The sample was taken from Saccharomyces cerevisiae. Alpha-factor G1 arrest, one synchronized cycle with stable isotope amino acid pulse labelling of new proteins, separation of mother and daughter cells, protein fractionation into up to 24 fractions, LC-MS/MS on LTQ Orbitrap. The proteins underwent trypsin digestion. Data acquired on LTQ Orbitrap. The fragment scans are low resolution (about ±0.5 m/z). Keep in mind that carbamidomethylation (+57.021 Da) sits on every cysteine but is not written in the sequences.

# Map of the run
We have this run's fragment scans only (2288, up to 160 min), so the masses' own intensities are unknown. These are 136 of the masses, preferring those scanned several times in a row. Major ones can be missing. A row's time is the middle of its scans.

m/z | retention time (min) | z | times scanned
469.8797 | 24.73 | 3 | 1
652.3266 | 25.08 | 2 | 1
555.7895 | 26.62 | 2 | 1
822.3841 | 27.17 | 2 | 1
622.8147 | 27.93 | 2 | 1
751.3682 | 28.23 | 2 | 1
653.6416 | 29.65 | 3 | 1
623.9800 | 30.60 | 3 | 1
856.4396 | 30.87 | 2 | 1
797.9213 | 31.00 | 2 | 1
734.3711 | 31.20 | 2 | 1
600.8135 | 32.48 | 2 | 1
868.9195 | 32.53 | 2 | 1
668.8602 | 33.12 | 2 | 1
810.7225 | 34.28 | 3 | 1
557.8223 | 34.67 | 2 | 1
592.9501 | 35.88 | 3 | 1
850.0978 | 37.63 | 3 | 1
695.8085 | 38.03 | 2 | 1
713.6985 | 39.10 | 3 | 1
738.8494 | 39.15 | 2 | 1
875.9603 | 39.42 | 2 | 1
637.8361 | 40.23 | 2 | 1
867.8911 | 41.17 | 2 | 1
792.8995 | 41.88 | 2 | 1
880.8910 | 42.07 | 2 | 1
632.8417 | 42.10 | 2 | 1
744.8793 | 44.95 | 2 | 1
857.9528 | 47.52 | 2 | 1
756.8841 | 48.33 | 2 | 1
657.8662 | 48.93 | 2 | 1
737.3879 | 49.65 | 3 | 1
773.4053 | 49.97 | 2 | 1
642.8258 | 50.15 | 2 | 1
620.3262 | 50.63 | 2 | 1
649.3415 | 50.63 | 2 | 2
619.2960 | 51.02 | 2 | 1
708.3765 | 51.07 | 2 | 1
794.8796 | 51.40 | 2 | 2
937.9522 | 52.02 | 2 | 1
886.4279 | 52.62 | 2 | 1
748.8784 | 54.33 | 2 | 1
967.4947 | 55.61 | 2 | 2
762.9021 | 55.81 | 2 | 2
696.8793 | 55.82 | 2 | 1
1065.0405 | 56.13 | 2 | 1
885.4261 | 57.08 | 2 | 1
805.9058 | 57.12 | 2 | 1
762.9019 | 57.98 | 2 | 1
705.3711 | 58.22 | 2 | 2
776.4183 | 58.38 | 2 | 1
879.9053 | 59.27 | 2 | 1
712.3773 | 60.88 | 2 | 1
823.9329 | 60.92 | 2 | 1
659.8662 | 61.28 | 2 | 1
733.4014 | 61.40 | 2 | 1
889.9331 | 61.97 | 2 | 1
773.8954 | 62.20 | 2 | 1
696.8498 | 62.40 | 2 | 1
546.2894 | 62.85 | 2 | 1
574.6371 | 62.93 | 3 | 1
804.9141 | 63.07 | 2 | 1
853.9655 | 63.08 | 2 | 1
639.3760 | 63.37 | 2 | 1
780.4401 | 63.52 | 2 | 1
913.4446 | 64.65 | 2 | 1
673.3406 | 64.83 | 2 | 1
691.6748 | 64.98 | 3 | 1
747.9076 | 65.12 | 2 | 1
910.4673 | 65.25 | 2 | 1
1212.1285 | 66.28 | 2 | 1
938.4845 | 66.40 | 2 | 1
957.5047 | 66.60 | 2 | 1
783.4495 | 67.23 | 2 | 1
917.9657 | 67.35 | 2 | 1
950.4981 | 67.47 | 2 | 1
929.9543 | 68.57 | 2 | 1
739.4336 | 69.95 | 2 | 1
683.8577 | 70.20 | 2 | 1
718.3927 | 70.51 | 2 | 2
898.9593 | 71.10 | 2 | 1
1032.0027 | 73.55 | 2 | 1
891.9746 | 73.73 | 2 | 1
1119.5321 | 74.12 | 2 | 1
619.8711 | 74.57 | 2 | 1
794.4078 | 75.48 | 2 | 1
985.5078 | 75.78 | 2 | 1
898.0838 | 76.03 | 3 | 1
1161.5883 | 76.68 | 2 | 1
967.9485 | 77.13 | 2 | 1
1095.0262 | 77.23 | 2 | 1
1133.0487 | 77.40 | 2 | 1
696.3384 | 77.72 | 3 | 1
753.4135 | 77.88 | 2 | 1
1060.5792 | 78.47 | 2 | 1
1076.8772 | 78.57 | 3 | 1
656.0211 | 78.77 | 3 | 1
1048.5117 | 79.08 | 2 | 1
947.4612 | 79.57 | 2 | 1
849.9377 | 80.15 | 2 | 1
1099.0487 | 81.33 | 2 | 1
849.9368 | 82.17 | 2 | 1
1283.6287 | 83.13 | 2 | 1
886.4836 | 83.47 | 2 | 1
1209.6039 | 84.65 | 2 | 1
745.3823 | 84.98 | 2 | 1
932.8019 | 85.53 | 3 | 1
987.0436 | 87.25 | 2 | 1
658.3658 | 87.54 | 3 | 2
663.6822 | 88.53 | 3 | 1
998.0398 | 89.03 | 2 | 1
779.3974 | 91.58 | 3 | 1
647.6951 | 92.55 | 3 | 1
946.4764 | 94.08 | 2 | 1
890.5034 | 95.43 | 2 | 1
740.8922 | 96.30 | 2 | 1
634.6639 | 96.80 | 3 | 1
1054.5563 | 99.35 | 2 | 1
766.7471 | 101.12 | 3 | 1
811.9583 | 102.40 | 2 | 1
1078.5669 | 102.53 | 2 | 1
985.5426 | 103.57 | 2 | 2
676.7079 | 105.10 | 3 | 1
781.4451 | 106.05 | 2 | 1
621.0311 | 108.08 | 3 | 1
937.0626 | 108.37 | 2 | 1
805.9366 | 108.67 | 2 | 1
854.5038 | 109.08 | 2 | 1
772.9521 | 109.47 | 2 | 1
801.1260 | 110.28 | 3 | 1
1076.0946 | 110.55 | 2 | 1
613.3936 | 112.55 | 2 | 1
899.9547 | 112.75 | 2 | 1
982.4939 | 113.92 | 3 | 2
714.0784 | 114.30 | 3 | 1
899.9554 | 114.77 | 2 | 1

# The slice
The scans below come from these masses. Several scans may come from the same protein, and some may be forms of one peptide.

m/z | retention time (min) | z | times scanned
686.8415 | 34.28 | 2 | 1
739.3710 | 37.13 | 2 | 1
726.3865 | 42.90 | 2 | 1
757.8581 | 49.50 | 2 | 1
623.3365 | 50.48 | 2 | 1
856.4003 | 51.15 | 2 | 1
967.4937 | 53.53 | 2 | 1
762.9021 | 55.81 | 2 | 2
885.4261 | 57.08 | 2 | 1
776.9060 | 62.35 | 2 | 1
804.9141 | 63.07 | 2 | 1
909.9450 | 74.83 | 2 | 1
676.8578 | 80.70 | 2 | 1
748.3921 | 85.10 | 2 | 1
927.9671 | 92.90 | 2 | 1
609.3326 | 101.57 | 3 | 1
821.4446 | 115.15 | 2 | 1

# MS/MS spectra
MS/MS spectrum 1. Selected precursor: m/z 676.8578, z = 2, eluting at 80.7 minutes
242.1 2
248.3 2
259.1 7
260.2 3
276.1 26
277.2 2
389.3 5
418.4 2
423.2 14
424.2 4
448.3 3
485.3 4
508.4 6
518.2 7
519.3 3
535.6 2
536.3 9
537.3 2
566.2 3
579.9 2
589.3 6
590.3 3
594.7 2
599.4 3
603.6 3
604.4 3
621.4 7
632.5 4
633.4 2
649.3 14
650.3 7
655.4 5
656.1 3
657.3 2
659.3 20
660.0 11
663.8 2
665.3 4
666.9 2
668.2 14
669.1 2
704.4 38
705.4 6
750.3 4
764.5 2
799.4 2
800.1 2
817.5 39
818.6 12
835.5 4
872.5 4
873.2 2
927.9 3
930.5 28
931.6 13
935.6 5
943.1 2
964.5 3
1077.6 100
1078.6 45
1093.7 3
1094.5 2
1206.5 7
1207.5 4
Likeliest peptide: FQFLIDAEELK
Probability correct: 99%
Source protein: Protein SCP160 (SCP160, P06105)
Annotation: {"y2-H2O": 242.1, "b2-NH3": 259.1, "b2": 276.1, "y3": 389.3, "b3": 423.2, "b3 M+1": 424.2, "b4": 536.3, "b4 M+1": 537.3, "y5": 589.3, "a5": 621.4, "b5": 649.3, "b5 M+1": 650.3, "y6": 704.4, "y6 M+1": 705.4, "b6": 764.5, "y7-H2O": 799.4, "y7": 817.5, "y7 M+1": 818.6, "b7": 835.5, "y8": 930.5, "y8 M+1": 931.6, "b8": 964.5, "y9": 1077.6, "y9 M+1": 1078.6, "b10": 1206.5, "b10 M+1": 1207.5}

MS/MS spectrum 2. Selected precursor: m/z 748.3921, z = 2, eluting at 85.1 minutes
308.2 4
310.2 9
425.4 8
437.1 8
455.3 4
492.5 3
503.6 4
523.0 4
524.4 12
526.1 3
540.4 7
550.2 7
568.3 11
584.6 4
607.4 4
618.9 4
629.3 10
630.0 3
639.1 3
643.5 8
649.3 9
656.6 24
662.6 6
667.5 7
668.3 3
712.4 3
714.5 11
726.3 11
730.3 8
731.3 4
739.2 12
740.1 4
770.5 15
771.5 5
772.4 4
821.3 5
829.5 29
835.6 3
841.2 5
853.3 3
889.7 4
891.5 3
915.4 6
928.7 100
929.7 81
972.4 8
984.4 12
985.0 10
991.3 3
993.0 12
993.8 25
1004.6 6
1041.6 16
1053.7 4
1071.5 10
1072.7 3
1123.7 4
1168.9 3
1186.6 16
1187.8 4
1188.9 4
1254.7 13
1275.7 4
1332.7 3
Likeliest peptide: YGSFIVDALVDYK[+6.0201]
Probability correct: 99%
Source protein: Acetyl-CoA carboxylase (ACC1, Q00955) (or a close relative)
Annotation: {"b3": 308.2, "b4": 455.3, "a5": 540.4, "b5": 568.3, "y5": 643.5, "b6": 667.5, "b6 M+1": 668.3, "y6": 714.5, "y7": 829.5, "b8-H2O": 835.6, "y8": 928.7, "y9": 1041.6, "y11": 1275.7, "y12": 1332.7}

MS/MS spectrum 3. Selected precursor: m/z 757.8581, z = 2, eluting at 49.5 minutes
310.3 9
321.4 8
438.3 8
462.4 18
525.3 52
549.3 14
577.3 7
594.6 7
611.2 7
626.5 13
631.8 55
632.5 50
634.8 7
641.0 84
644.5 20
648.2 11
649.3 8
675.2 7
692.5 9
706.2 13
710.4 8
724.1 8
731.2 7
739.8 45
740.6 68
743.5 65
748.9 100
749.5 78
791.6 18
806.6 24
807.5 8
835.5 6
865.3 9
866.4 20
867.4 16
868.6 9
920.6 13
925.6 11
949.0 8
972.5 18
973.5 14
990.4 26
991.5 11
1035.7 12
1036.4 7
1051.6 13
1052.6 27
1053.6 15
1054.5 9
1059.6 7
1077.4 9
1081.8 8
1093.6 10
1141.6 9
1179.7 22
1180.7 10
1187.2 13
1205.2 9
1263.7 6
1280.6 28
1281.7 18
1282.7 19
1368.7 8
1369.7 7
Likeliest peptide: AYTGSDEFLSQYK[+6.0201]
Probability correct: 99%
Source protein: U3 small nucleolar RNA-associated protein 8 (UTP8, P53276)
Annotation: {"b5-H2O": 462.4, "b6-H2O": 577.3, "y5-H2O": 626.5, "y11++": 641.0, "y5": 644.5, "parent-H2O++": 748.9, "y6": 791.6, "y7": 920.6, "y8": 1035.7, "y10": 1179.7, "y10 M+1": 1180.7, "y11-NH3": 1263.7, "y11": 1280.6, "y11 M+1": 1281.7}

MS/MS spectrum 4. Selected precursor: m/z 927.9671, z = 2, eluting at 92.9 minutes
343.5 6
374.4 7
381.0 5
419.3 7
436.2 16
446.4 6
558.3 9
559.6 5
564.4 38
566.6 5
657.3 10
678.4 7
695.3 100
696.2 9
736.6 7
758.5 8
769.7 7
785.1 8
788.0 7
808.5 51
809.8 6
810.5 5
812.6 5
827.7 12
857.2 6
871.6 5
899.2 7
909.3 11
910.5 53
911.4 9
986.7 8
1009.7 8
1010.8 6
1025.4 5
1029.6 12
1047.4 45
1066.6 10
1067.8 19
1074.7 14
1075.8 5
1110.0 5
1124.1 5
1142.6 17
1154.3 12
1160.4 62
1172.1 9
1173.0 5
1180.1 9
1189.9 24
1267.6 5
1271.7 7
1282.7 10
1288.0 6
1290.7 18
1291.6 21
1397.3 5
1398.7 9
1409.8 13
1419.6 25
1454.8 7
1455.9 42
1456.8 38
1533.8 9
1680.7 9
Likeliest peptide: RWNLLNFESFCVAAK
Probability correct: 90%
Source protein: DNA polymerase IV (POL4, P25615)
Annotation: {"y6-NH3": 678.4, "y6": 695.3, "y6 M+1": 696.2, "b9-H2O": 1142.6, "b9": 1160.4, "y11-H2O": 1267.6, "b10-NH3": 1290.7, "y12": 1398.7, "y14-H2O or a14": 1680.7}

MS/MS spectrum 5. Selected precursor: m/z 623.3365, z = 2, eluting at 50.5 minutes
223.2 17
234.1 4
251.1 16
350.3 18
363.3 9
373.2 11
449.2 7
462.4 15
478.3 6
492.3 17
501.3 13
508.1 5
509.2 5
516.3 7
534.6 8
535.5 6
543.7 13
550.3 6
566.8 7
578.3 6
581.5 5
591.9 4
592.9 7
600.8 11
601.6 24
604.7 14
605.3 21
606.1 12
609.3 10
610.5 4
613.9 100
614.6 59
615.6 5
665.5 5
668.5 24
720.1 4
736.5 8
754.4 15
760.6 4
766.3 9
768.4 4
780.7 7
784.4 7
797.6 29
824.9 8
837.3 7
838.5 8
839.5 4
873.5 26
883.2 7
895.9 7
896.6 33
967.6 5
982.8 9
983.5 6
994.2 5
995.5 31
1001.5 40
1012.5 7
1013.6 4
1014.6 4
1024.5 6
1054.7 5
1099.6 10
Likeliest peptide: SYVVESLDISK[+6.0201]
Probability correct: 99%
Source protein: Protein SCP160 (SCP160, P06105)
Annotation: {"a2 or y2-NH3": 223.2, "b2": 251.1, "b3": 350.3, "b4": 449.2, "a5": 550.3, "b5": 578.3, "y5": 581.5, "parent-H2O++": 613.9, "b6": 665.5, "y6": 668.5, "b7-H2O": 760.6, "y7": 797.6, "y8": 896.6, "y9": 995.5}

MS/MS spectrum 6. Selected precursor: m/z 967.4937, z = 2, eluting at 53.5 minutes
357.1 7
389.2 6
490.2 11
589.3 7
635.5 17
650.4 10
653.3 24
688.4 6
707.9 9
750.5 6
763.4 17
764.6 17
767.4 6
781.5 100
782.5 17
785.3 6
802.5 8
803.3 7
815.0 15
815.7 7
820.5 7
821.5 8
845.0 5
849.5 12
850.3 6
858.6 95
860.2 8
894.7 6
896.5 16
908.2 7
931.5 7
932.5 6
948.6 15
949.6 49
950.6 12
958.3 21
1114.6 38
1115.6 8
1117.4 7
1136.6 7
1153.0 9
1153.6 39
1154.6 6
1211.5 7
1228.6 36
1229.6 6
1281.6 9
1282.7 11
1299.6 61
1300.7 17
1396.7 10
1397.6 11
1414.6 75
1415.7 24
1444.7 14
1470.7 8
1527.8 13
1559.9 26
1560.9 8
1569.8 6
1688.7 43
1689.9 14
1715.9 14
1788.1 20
Likeliest peptide: FVNECNGQISVALQNLK
Probability correct: 99%
Source protein: Protein LUC7 (LUC7, Q07508)
Annotation: {"b4": 490.2, "b5": 650.4, "b6": 764.6, "b7": 821.5, "b8-H2O": 931.5, "b8": 949.6, "b8 M+1": 950.6, "y11-H2O": 1153.0, "y13": 1444.7, "b16": 1788.1}

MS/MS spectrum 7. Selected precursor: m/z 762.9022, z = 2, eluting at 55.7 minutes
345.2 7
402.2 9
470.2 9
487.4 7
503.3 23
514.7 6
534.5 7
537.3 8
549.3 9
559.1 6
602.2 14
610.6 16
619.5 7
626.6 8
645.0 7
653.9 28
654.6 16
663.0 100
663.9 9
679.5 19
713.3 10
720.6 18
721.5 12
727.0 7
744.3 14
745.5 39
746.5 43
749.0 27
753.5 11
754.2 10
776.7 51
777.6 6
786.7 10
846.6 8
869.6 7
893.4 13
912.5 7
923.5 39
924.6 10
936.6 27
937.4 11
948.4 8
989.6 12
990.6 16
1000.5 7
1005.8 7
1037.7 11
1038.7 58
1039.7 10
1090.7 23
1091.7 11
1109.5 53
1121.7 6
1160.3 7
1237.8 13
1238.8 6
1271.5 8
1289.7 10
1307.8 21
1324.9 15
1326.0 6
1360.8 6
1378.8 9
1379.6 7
Likeliest peptide: IEDEDFLKLM[+15.9949]KK
Probability correct: 98%
Source protein: ATP-dependent RNA helicase DOB1 (MTR4, P47047)
Annotation: {"b5": 602.2, "y5": 663.0, "y5 M+1": 663.9, "y6": 776.7, "y6 M+1": 777.6, "y7": 923.5, "y7 M+1": 924.6, "b8": 990.6, "y8": 1038.7, "y8 M+1": 1039.7, "b11": 1378.8, "b11 M+1": 1379.6}

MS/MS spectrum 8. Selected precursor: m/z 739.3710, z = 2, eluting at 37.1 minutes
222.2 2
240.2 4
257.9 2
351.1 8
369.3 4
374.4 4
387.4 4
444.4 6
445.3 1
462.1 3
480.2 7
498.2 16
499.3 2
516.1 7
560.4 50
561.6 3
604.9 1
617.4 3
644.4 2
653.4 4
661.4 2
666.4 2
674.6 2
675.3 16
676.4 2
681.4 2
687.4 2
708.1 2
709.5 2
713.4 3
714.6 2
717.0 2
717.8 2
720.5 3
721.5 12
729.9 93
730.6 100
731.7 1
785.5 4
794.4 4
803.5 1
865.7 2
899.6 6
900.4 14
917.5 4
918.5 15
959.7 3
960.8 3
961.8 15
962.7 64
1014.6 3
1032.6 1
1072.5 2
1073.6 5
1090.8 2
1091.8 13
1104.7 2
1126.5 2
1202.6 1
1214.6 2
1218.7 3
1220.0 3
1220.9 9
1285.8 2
Likeliest peptide: not identified

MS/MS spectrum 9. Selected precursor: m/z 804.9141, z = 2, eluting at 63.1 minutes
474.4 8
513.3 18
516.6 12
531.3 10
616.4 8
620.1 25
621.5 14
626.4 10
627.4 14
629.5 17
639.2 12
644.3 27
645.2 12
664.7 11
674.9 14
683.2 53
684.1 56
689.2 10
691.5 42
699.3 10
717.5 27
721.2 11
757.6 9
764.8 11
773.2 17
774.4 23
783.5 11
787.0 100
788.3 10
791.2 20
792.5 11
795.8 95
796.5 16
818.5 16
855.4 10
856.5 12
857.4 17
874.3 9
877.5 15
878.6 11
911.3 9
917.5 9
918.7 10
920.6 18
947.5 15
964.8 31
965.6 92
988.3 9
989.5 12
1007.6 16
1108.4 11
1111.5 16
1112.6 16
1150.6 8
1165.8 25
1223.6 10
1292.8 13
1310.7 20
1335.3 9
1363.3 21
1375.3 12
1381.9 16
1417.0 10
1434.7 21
Likeliest peptide: INDTSLFTTEQLAR
Probability correct: 99%
Source protein: Conserved oligomeric Golgi complex subunit 8 (COG8, Q04632)
Annotation: {"b5-H2O": 513.3, "b5": 531.3, "y5": 616.4, "b6-H2O": 626.4, "b6-NH3": 627.4, "b6": 644.3, "b6 M+1": 645.2, "y12++": 691.5, "y6": 717.5, "b7-NH3": 774.4, "parent-H2O++": 795.8, "y7": 818.5, "y8": 965.6, "y10": 1165.8, "y12": 1381.9, "b13": 1434.7}

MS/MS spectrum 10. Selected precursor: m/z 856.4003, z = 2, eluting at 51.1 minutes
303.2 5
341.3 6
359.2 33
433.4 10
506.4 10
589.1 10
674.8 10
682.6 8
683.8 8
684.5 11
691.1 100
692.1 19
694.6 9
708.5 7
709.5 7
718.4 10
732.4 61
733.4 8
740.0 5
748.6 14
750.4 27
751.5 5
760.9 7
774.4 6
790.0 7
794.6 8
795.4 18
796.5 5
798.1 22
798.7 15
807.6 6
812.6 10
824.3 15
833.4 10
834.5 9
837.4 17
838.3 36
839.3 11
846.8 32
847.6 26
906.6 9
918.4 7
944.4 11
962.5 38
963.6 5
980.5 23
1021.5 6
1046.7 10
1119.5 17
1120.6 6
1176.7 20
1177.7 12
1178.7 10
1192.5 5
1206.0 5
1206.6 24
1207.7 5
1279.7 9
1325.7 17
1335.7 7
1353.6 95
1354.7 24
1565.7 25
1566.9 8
Likeliest peptide: RFESPDETPFFPDK
Probability correct: 99%
Source protein: Chorismate mutase (ARO7, P32178)
Annotation: {"y3-H2O": 341.3, "y3": 359.2, "b3": 433.4, "y4": 506.4, "b6": 732.4, "y6": 750.4, "y6 M+1": 751.5, "a7 or y7-H2O": 833.4, "b8-H2O": 944.4, "b8": 962.5, "y8": 980.5, "y10": 1192.5, "b10": 1206.6, "b10 M+1": 1207.7, "y11": 1279.7, "b11-H2O": 1335.7, "b11": 1353.6, "b11 M+1": 1354.7, "b13": 1565.7, "b13 M+1": 1566.9}

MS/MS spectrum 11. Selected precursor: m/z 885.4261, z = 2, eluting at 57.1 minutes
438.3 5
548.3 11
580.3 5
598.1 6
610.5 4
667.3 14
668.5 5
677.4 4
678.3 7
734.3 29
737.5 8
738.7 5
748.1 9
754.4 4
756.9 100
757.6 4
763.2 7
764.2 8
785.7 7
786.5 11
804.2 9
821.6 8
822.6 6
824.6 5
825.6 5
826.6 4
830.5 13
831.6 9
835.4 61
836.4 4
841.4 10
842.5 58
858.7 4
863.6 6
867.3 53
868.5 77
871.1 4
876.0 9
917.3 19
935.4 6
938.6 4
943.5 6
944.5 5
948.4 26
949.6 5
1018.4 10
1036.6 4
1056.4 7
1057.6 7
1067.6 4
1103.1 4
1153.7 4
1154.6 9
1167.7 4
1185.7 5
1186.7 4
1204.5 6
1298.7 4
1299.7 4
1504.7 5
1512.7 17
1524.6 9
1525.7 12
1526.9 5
Likeliest peptide: no peptide assigned

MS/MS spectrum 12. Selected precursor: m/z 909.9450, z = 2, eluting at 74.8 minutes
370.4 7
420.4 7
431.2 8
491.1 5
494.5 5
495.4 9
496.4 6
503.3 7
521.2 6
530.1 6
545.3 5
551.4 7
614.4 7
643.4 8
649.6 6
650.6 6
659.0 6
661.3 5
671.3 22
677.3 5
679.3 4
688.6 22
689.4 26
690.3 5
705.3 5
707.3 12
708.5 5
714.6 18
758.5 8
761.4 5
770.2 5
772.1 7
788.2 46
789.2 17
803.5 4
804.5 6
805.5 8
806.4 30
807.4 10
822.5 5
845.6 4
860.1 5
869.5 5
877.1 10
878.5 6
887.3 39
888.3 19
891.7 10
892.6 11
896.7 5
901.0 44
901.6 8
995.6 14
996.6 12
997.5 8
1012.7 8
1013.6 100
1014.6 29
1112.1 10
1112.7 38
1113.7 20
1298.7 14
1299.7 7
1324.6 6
Likeliest peptide: EFDEWVVPEHMLGPK[+6.0201]
Probability correct: 99%
Source protein: Fumarate hydratase, mitochondrial (FUM1, P08417)
Annotation: {"y4": 420.4, "b4-H2O": 503.3, "b4": 521.2, "y5": 551.4, "y6-NH3": 671.3, "a5": 679.3, "y6": 688.6, "b5-H2O": 689.4, "b5-H2O M+1": 690.3, "b5": 707.3, "b5 M+1": 708.5, "y12++": 714.6, "b6": 806.4, "b6 M+1": 807.4, "y14++": 845.6, "parent-H2O++": 901.0, "y9-H2O": 995.6, "y9": 1013.6, "y9 M+1": 1014.6, "y10": 1112.7, "y10 M+1": 1113.7, "y11": 1298.7, "y11 M+1": 1299.7}

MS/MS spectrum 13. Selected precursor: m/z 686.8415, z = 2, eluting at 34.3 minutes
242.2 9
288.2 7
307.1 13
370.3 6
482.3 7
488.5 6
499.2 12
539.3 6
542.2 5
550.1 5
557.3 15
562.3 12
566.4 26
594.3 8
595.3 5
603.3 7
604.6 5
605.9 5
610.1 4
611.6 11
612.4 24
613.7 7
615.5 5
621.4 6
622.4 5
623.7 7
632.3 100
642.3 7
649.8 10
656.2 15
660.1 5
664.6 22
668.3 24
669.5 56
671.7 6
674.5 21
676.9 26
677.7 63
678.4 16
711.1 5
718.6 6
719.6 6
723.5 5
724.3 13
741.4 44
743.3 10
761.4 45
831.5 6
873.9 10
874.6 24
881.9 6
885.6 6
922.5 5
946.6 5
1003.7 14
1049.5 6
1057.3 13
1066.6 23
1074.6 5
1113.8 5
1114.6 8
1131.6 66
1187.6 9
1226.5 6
Likeliest peptide: LQQELEPEVCK
Probability correct: 99%
Source protein: BolA-like protein 3 (BOL3, P39724)
Annotation: {"b2": 242.2, "y2": 307.1, "b3": 370.3, "b4-NH3": 482.3, "b4": 499.2, "y9-H2O++": 557.3, "y9++": 566.4, "b5": 612.4, "y10-H2O++": 621.4, "y5": 632.3, "parent-H2O++": 677.7, "b6-H2O": 723.5, "b6": 741.4, "y6-H2O": 743.3, "y6": 761.4, "y7": 874.6, "y8": 1003.7, "b9-NH3": 1049.5, "b9": 1066.6, "y9": 1131.6, "b10": 1226.5}

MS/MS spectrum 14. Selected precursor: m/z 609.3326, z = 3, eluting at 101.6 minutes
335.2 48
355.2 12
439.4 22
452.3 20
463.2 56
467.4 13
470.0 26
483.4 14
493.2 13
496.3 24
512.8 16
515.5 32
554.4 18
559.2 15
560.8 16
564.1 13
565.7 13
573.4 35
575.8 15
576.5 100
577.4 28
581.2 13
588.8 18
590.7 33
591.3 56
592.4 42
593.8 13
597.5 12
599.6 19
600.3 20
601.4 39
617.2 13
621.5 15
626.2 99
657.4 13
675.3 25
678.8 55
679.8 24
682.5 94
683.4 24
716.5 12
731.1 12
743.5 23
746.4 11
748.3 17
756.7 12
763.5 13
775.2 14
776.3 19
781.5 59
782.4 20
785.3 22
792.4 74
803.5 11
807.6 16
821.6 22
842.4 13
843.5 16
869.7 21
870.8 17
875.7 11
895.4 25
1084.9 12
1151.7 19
Likeliest peptide: QDILPTILEQVIQCR
Probability correct: 99%
Source protein: Vacuolar protein sorting-associated protein 35 (VPS35, P34110)
Annotation: {"y2": 335.2, "b4-H2O": 452.3, "y3": 463.2, "b10++ or y4": 576.5, "b11++": 626.2, "y5-H2O": 657.4, "y5": 675.3, "y11++": 678.8, "b12++": 682.5, "b13++": 746.4, "b7": 781.5, "b7 M+1": 782.4, "y13++": 792.4, "y6": 803.5, "b10": 1151.7}

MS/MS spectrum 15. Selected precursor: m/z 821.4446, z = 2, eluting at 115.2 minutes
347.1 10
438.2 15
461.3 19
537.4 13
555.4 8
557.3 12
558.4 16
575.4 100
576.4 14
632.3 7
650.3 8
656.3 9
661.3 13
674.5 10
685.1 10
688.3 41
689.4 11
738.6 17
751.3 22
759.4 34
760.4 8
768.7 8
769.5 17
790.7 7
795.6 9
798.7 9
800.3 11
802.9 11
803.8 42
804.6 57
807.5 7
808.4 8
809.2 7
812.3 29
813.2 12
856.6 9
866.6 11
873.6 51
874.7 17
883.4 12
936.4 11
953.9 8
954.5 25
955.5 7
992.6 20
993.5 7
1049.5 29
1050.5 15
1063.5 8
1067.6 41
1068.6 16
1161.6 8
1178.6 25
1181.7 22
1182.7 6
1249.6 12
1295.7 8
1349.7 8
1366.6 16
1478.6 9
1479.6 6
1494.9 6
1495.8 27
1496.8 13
Likeliest peptide: LSM[+15.9949]LNIRYPMLFK
Probability correct: 98%
Source protein: Ubiquitin fusion degradation protein 1 (UFD1, P53044)
Annotation: {"b4": 461.3, "b5-H2O": 557.3, "b5-NH3": 558.4, "b5": 575.4, "b5 M+1": 576.4, "b6": 688.3, "b6 M+1": 689.4, "parent-H2O++": 812.3, "y7": 954.5, "y7 M+1": 955.5, "y8": 1067.6, "y8 M+1": 1068.6, "y9": 1181.7, "y9 M+1": 1182.7, "b12": 1495.8, "b12 M+1": 1496.8}

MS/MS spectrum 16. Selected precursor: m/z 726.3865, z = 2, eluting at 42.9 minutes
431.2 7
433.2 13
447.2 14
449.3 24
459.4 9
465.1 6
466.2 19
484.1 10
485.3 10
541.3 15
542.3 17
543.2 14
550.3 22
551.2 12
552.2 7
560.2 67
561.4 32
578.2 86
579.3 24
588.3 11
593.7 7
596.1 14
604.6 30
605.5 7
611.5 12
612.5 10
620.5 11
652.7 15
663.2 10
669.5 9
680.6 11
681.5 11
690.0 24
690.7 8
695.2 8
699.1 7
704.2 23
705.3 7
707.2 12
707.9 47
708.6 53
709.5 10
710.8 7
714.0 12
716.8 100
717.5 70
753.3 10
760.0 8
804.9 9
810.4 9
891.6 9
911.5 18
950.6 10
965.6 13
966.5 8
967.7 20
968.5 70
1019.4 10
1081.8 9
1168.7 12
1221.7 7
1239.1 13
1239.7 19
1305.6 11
Likeliest peptide: VIASIGTEELDGNK[+6.0201]
Probability correct: 99%
Source protein: Importin subunit beta-4 (KAP123, P40069)
Annotation: {"b5-H2O": 466.2, "b6": 541.3, "y12++": 620.5, "y6": 681.5, "parent-H2O++": 717.5, "b8-H2O": 753.3, "y7": 810.4, "y8": 911.5, "y9-H2O": 950.6, "y9": 968.5, "y10": 1081.8, "y11": 1168.7, "y12-H2O": 1221.7, "y12": 1239.7}

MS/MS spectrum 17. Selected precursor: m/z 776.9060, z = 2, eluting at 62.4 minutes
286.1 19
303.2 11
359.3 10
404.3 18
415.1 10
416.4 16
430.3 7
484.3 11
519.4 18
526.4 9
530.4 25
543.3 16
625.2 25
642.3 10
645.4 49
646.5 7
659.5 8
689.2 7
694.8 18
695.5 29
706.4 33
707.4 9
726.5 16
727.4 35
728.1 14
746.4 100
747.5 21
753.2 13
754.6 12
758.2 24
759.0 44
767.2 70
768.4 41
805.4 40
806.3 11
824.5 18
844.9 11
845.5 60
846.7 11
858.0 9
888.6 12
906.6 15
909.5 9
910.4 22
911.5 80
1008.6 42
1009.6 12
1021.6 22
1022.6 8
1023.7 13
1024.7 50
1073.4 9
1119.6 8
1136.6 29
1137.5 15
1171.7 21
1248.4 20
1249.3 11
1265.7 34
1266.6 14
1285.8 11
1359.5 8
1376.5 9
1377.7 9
Likeliest peptide: VPANFISEGLDQTR[+6.0201]
Probability correct: 99%
Source protein: Isoleucine--tRNA ligase, cytoplasmic (ILS1, P09436)
Annotation: {"b6": 642.3, "y6": 695.5, "y13++": 727.4, "y7": 824.5, "y8": 911.5, "y9": 1024.7, "y10": 1171.7, "y11": 1285.8}

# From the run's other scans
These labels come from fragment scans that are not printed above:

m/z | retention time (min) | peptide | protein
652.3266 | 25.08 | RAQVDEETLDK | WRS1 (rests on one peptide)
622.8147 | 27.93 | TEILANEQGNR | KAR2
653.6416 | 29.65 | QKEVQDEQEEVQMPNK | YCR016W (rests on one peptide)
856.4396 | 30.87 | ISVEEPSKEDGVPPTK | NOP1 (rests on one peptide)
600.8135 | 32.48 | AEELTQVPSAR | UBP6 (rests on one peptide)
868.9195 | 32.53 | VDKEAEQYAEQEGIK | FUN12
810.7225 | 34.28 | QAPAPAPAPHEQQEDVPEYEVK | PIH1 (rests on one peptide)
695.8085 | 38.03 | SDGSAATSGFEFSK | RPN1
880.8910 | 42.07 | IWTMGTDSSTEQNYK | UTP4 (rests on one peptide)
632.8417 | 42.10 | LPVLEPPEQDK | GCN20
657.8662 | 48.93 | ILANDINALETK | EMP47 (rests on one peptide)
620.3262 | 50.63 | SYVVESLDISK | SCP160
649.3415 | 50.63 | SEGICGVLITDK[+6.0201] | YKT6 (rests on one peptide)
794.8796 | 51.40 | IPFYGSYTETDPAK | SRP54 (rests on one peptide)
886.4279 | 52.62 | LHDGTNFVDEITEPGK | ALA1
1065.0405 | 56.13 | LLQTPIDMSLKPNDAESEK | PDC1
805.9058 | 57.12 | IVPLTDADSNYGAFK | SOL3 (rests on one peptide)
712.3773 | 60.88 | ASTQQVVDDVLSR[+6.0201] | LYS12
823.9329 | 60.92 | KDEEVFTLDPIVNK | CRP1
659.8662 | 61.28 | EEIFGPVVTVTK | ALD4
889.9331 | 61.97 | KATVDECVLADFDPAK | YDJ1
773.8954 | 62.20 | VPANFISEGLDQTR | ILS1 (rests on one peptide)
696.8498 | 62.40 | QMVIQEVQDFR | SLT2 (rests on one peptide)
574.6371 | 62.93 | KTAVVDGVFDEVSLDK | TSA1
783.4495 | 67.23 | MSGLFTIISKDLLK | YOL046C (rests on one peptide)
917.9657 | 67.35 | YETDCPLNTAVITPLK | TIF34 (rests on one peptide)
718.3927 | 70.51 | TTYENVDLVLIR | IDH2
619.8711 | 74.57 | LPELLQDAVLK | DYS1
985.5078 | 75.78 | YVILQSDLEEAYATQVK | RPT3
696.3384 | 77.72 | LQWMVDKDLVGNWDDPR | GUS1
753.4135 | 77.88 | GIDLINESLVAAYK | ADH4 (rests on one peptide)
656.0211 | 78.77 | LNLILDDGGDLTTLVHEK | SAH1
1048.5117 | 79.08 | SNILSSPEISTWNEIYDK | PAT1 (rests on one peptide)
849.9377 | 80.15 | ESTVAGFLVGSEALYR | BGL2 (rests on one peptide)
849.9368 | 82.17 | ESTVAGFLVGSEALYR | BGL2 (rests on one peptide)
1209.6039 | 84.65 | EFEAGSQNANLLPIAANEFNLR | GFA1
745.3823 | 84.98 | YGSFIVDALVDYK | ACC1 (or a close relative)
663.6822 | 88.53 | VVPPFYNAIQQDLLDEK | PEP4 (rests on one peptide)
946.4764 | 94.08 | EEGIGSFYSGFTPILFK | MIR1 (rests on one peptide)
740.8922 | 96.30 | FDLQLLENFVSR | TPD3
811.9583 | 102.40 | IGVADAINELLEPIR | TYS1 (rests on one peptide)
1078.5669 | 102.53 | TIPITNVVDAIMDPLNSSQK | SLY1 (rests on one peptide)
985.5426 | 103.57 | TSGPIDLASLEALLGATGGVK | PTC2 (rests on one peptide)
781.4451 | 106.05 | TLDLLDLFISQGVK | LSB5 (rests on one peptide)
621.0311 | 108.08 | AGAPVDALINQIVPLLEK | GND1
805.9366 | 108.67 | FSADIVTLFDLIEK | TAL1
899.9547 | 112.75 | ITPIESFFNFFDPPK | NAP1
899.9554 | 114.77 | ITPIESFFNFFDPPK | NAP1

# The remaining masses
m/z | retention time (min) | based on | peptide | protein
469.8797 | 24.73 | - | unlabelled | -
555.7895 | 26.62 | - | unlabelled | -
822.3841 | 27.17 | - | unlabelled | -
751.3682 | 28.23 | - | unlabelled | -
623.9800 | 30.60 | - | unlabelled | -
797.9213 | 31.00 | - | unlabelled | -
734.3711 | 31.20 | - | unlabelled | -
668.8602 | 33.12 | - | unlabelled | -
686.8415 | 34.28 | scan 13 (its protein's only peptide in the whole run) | LQQELEPEVCK | BOL3 (rests on one peptide)
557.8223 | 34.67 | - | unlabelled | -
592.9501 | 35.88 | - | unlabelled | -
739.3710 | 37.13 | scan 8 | unlabelled | -
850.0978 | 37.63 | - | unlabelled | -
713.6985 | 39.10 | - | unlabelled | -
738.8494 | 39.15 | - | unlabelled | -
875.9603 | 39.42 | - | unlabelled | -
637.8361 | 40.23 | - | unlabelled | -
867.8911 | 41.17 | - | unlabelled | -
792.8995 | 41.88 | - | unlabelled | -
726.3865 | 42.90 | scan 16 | VIASIGTEELDGNK[+6.0201] | KAP123
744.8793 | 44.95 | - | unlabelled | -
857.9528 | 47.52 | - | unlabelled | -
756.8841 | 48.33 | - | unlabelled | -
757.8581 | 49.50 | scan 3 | AYTGSDEFLSQYK[+6.0201] | UTP8
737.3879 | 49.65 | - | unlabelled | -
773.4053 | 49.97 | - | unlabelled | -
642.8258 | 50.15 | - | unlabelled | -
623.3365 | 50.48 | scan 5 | SYVVESLDISK[+6.0201] | SCP160
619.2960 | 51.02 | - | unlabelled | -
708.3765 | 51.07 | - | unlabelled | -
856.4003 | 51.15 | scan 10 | RFESPDETPFFPDK | ARO7
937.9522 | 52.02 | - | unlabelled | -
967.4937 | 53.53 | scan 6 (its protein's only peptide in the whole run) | FVNECNGQISVALQNLK | LUC7 (rests on one peptide)
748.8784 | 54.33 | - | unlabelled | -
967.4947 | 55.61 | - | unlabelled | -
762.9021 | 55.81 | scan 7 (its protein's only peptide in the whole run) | IEDEDFLKLM[+15.9949]KK | MTR4 (rests on one peptide)
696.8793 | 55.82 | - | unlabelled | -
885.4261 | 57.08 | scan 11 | unlabelled | -
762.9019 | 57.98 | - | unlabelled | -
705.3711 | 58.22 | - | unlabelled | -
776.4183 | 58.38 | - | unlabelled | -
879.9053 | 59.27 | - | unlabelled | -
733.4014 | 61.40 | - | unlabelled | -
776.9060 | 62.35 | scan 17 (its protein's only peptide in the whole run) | VPANFISEGLDQTR[+6.0201] | ILS1 (rests on one peptide)
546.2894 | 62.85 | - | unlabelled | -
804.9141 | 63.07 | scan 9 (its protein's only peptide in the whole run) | INDTSLFTTEQLAR | COG8 (rests on one peptide)
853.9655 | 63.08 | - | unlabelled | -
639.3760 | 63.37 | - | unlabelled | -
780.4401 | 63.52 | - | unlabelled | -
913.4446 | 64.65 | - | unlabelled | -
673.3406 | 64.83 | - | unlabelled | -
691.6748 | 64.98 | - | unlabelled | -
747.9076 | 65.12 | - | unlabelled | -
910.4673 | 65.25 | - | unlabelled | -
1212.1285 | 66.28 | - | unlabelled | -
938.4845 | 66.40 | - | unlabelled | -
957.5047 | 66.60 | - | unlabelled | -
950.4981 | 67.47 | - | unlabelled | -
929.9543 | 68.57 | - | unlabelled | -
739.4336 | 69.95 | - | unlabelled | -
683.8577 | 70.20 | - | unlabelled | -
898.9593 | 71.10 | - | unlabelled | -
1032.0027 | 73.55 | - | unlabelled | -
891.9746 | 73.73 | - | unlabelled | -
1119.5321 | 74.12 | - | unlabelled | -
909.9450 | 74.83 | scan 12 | EFDEWVVPEHMLGPK[+6.0201] | FUM1
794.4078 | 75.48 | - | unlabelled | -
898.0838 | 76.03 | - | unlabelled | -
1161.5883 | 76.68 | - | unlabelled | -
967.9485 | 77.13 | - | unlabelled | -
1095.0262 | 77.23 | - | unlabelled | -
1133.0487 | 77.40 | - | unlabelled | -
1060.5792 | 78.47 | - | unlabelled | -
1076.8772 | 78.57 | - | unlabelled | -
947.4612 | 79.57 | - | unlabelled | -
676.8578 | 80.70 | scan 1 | FQFLIDAEELK | SCP160
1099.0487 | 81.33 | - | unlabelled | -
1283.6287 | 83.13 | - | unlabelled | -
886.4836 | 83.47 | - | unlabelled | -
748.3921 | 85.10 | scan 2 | YGSFIVDALVDYK[+6.0201] | ACC1 (or a close relative)
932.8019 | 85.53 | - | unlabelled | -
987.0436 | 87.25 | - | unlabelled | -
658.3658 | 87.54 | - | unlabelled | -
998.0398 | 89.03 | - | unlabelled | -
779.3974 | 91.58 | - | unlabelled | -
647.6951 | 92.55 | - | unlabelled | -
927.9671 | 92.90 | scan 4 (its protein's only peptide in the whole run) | RWNLLNFESFCVAAK | POL4 (rests on one peptide)
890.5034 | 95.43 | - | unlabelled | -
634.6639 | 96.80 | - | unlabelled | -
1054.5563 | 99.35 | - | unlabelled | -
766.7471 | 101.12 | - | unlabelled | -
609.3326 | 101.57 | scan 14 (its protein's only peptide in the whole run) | QDILPTILEQVIQCR | VPS35 (rests on one peptide)
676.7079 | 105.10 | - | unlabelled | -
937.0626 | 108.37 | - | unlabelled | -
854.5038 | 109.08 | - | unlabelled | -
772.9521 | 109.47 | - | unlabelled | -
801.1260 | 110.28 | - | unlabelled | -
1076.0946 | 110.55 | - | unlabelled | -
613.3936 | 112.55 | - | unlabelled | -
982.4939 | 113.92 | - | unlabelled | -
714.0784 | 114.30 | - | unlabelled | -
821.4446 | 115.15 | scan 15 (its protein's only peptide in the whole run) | LSM[+15.9949]LNIRYPMLFK | UFD1 (rests on one peptide)

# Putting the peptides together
- Scans 1 and 5: 2 peptides of Protein SCP160 (SCP160, P06105). These scans cover residues 338-348 and 388-398 of its 1222 residues.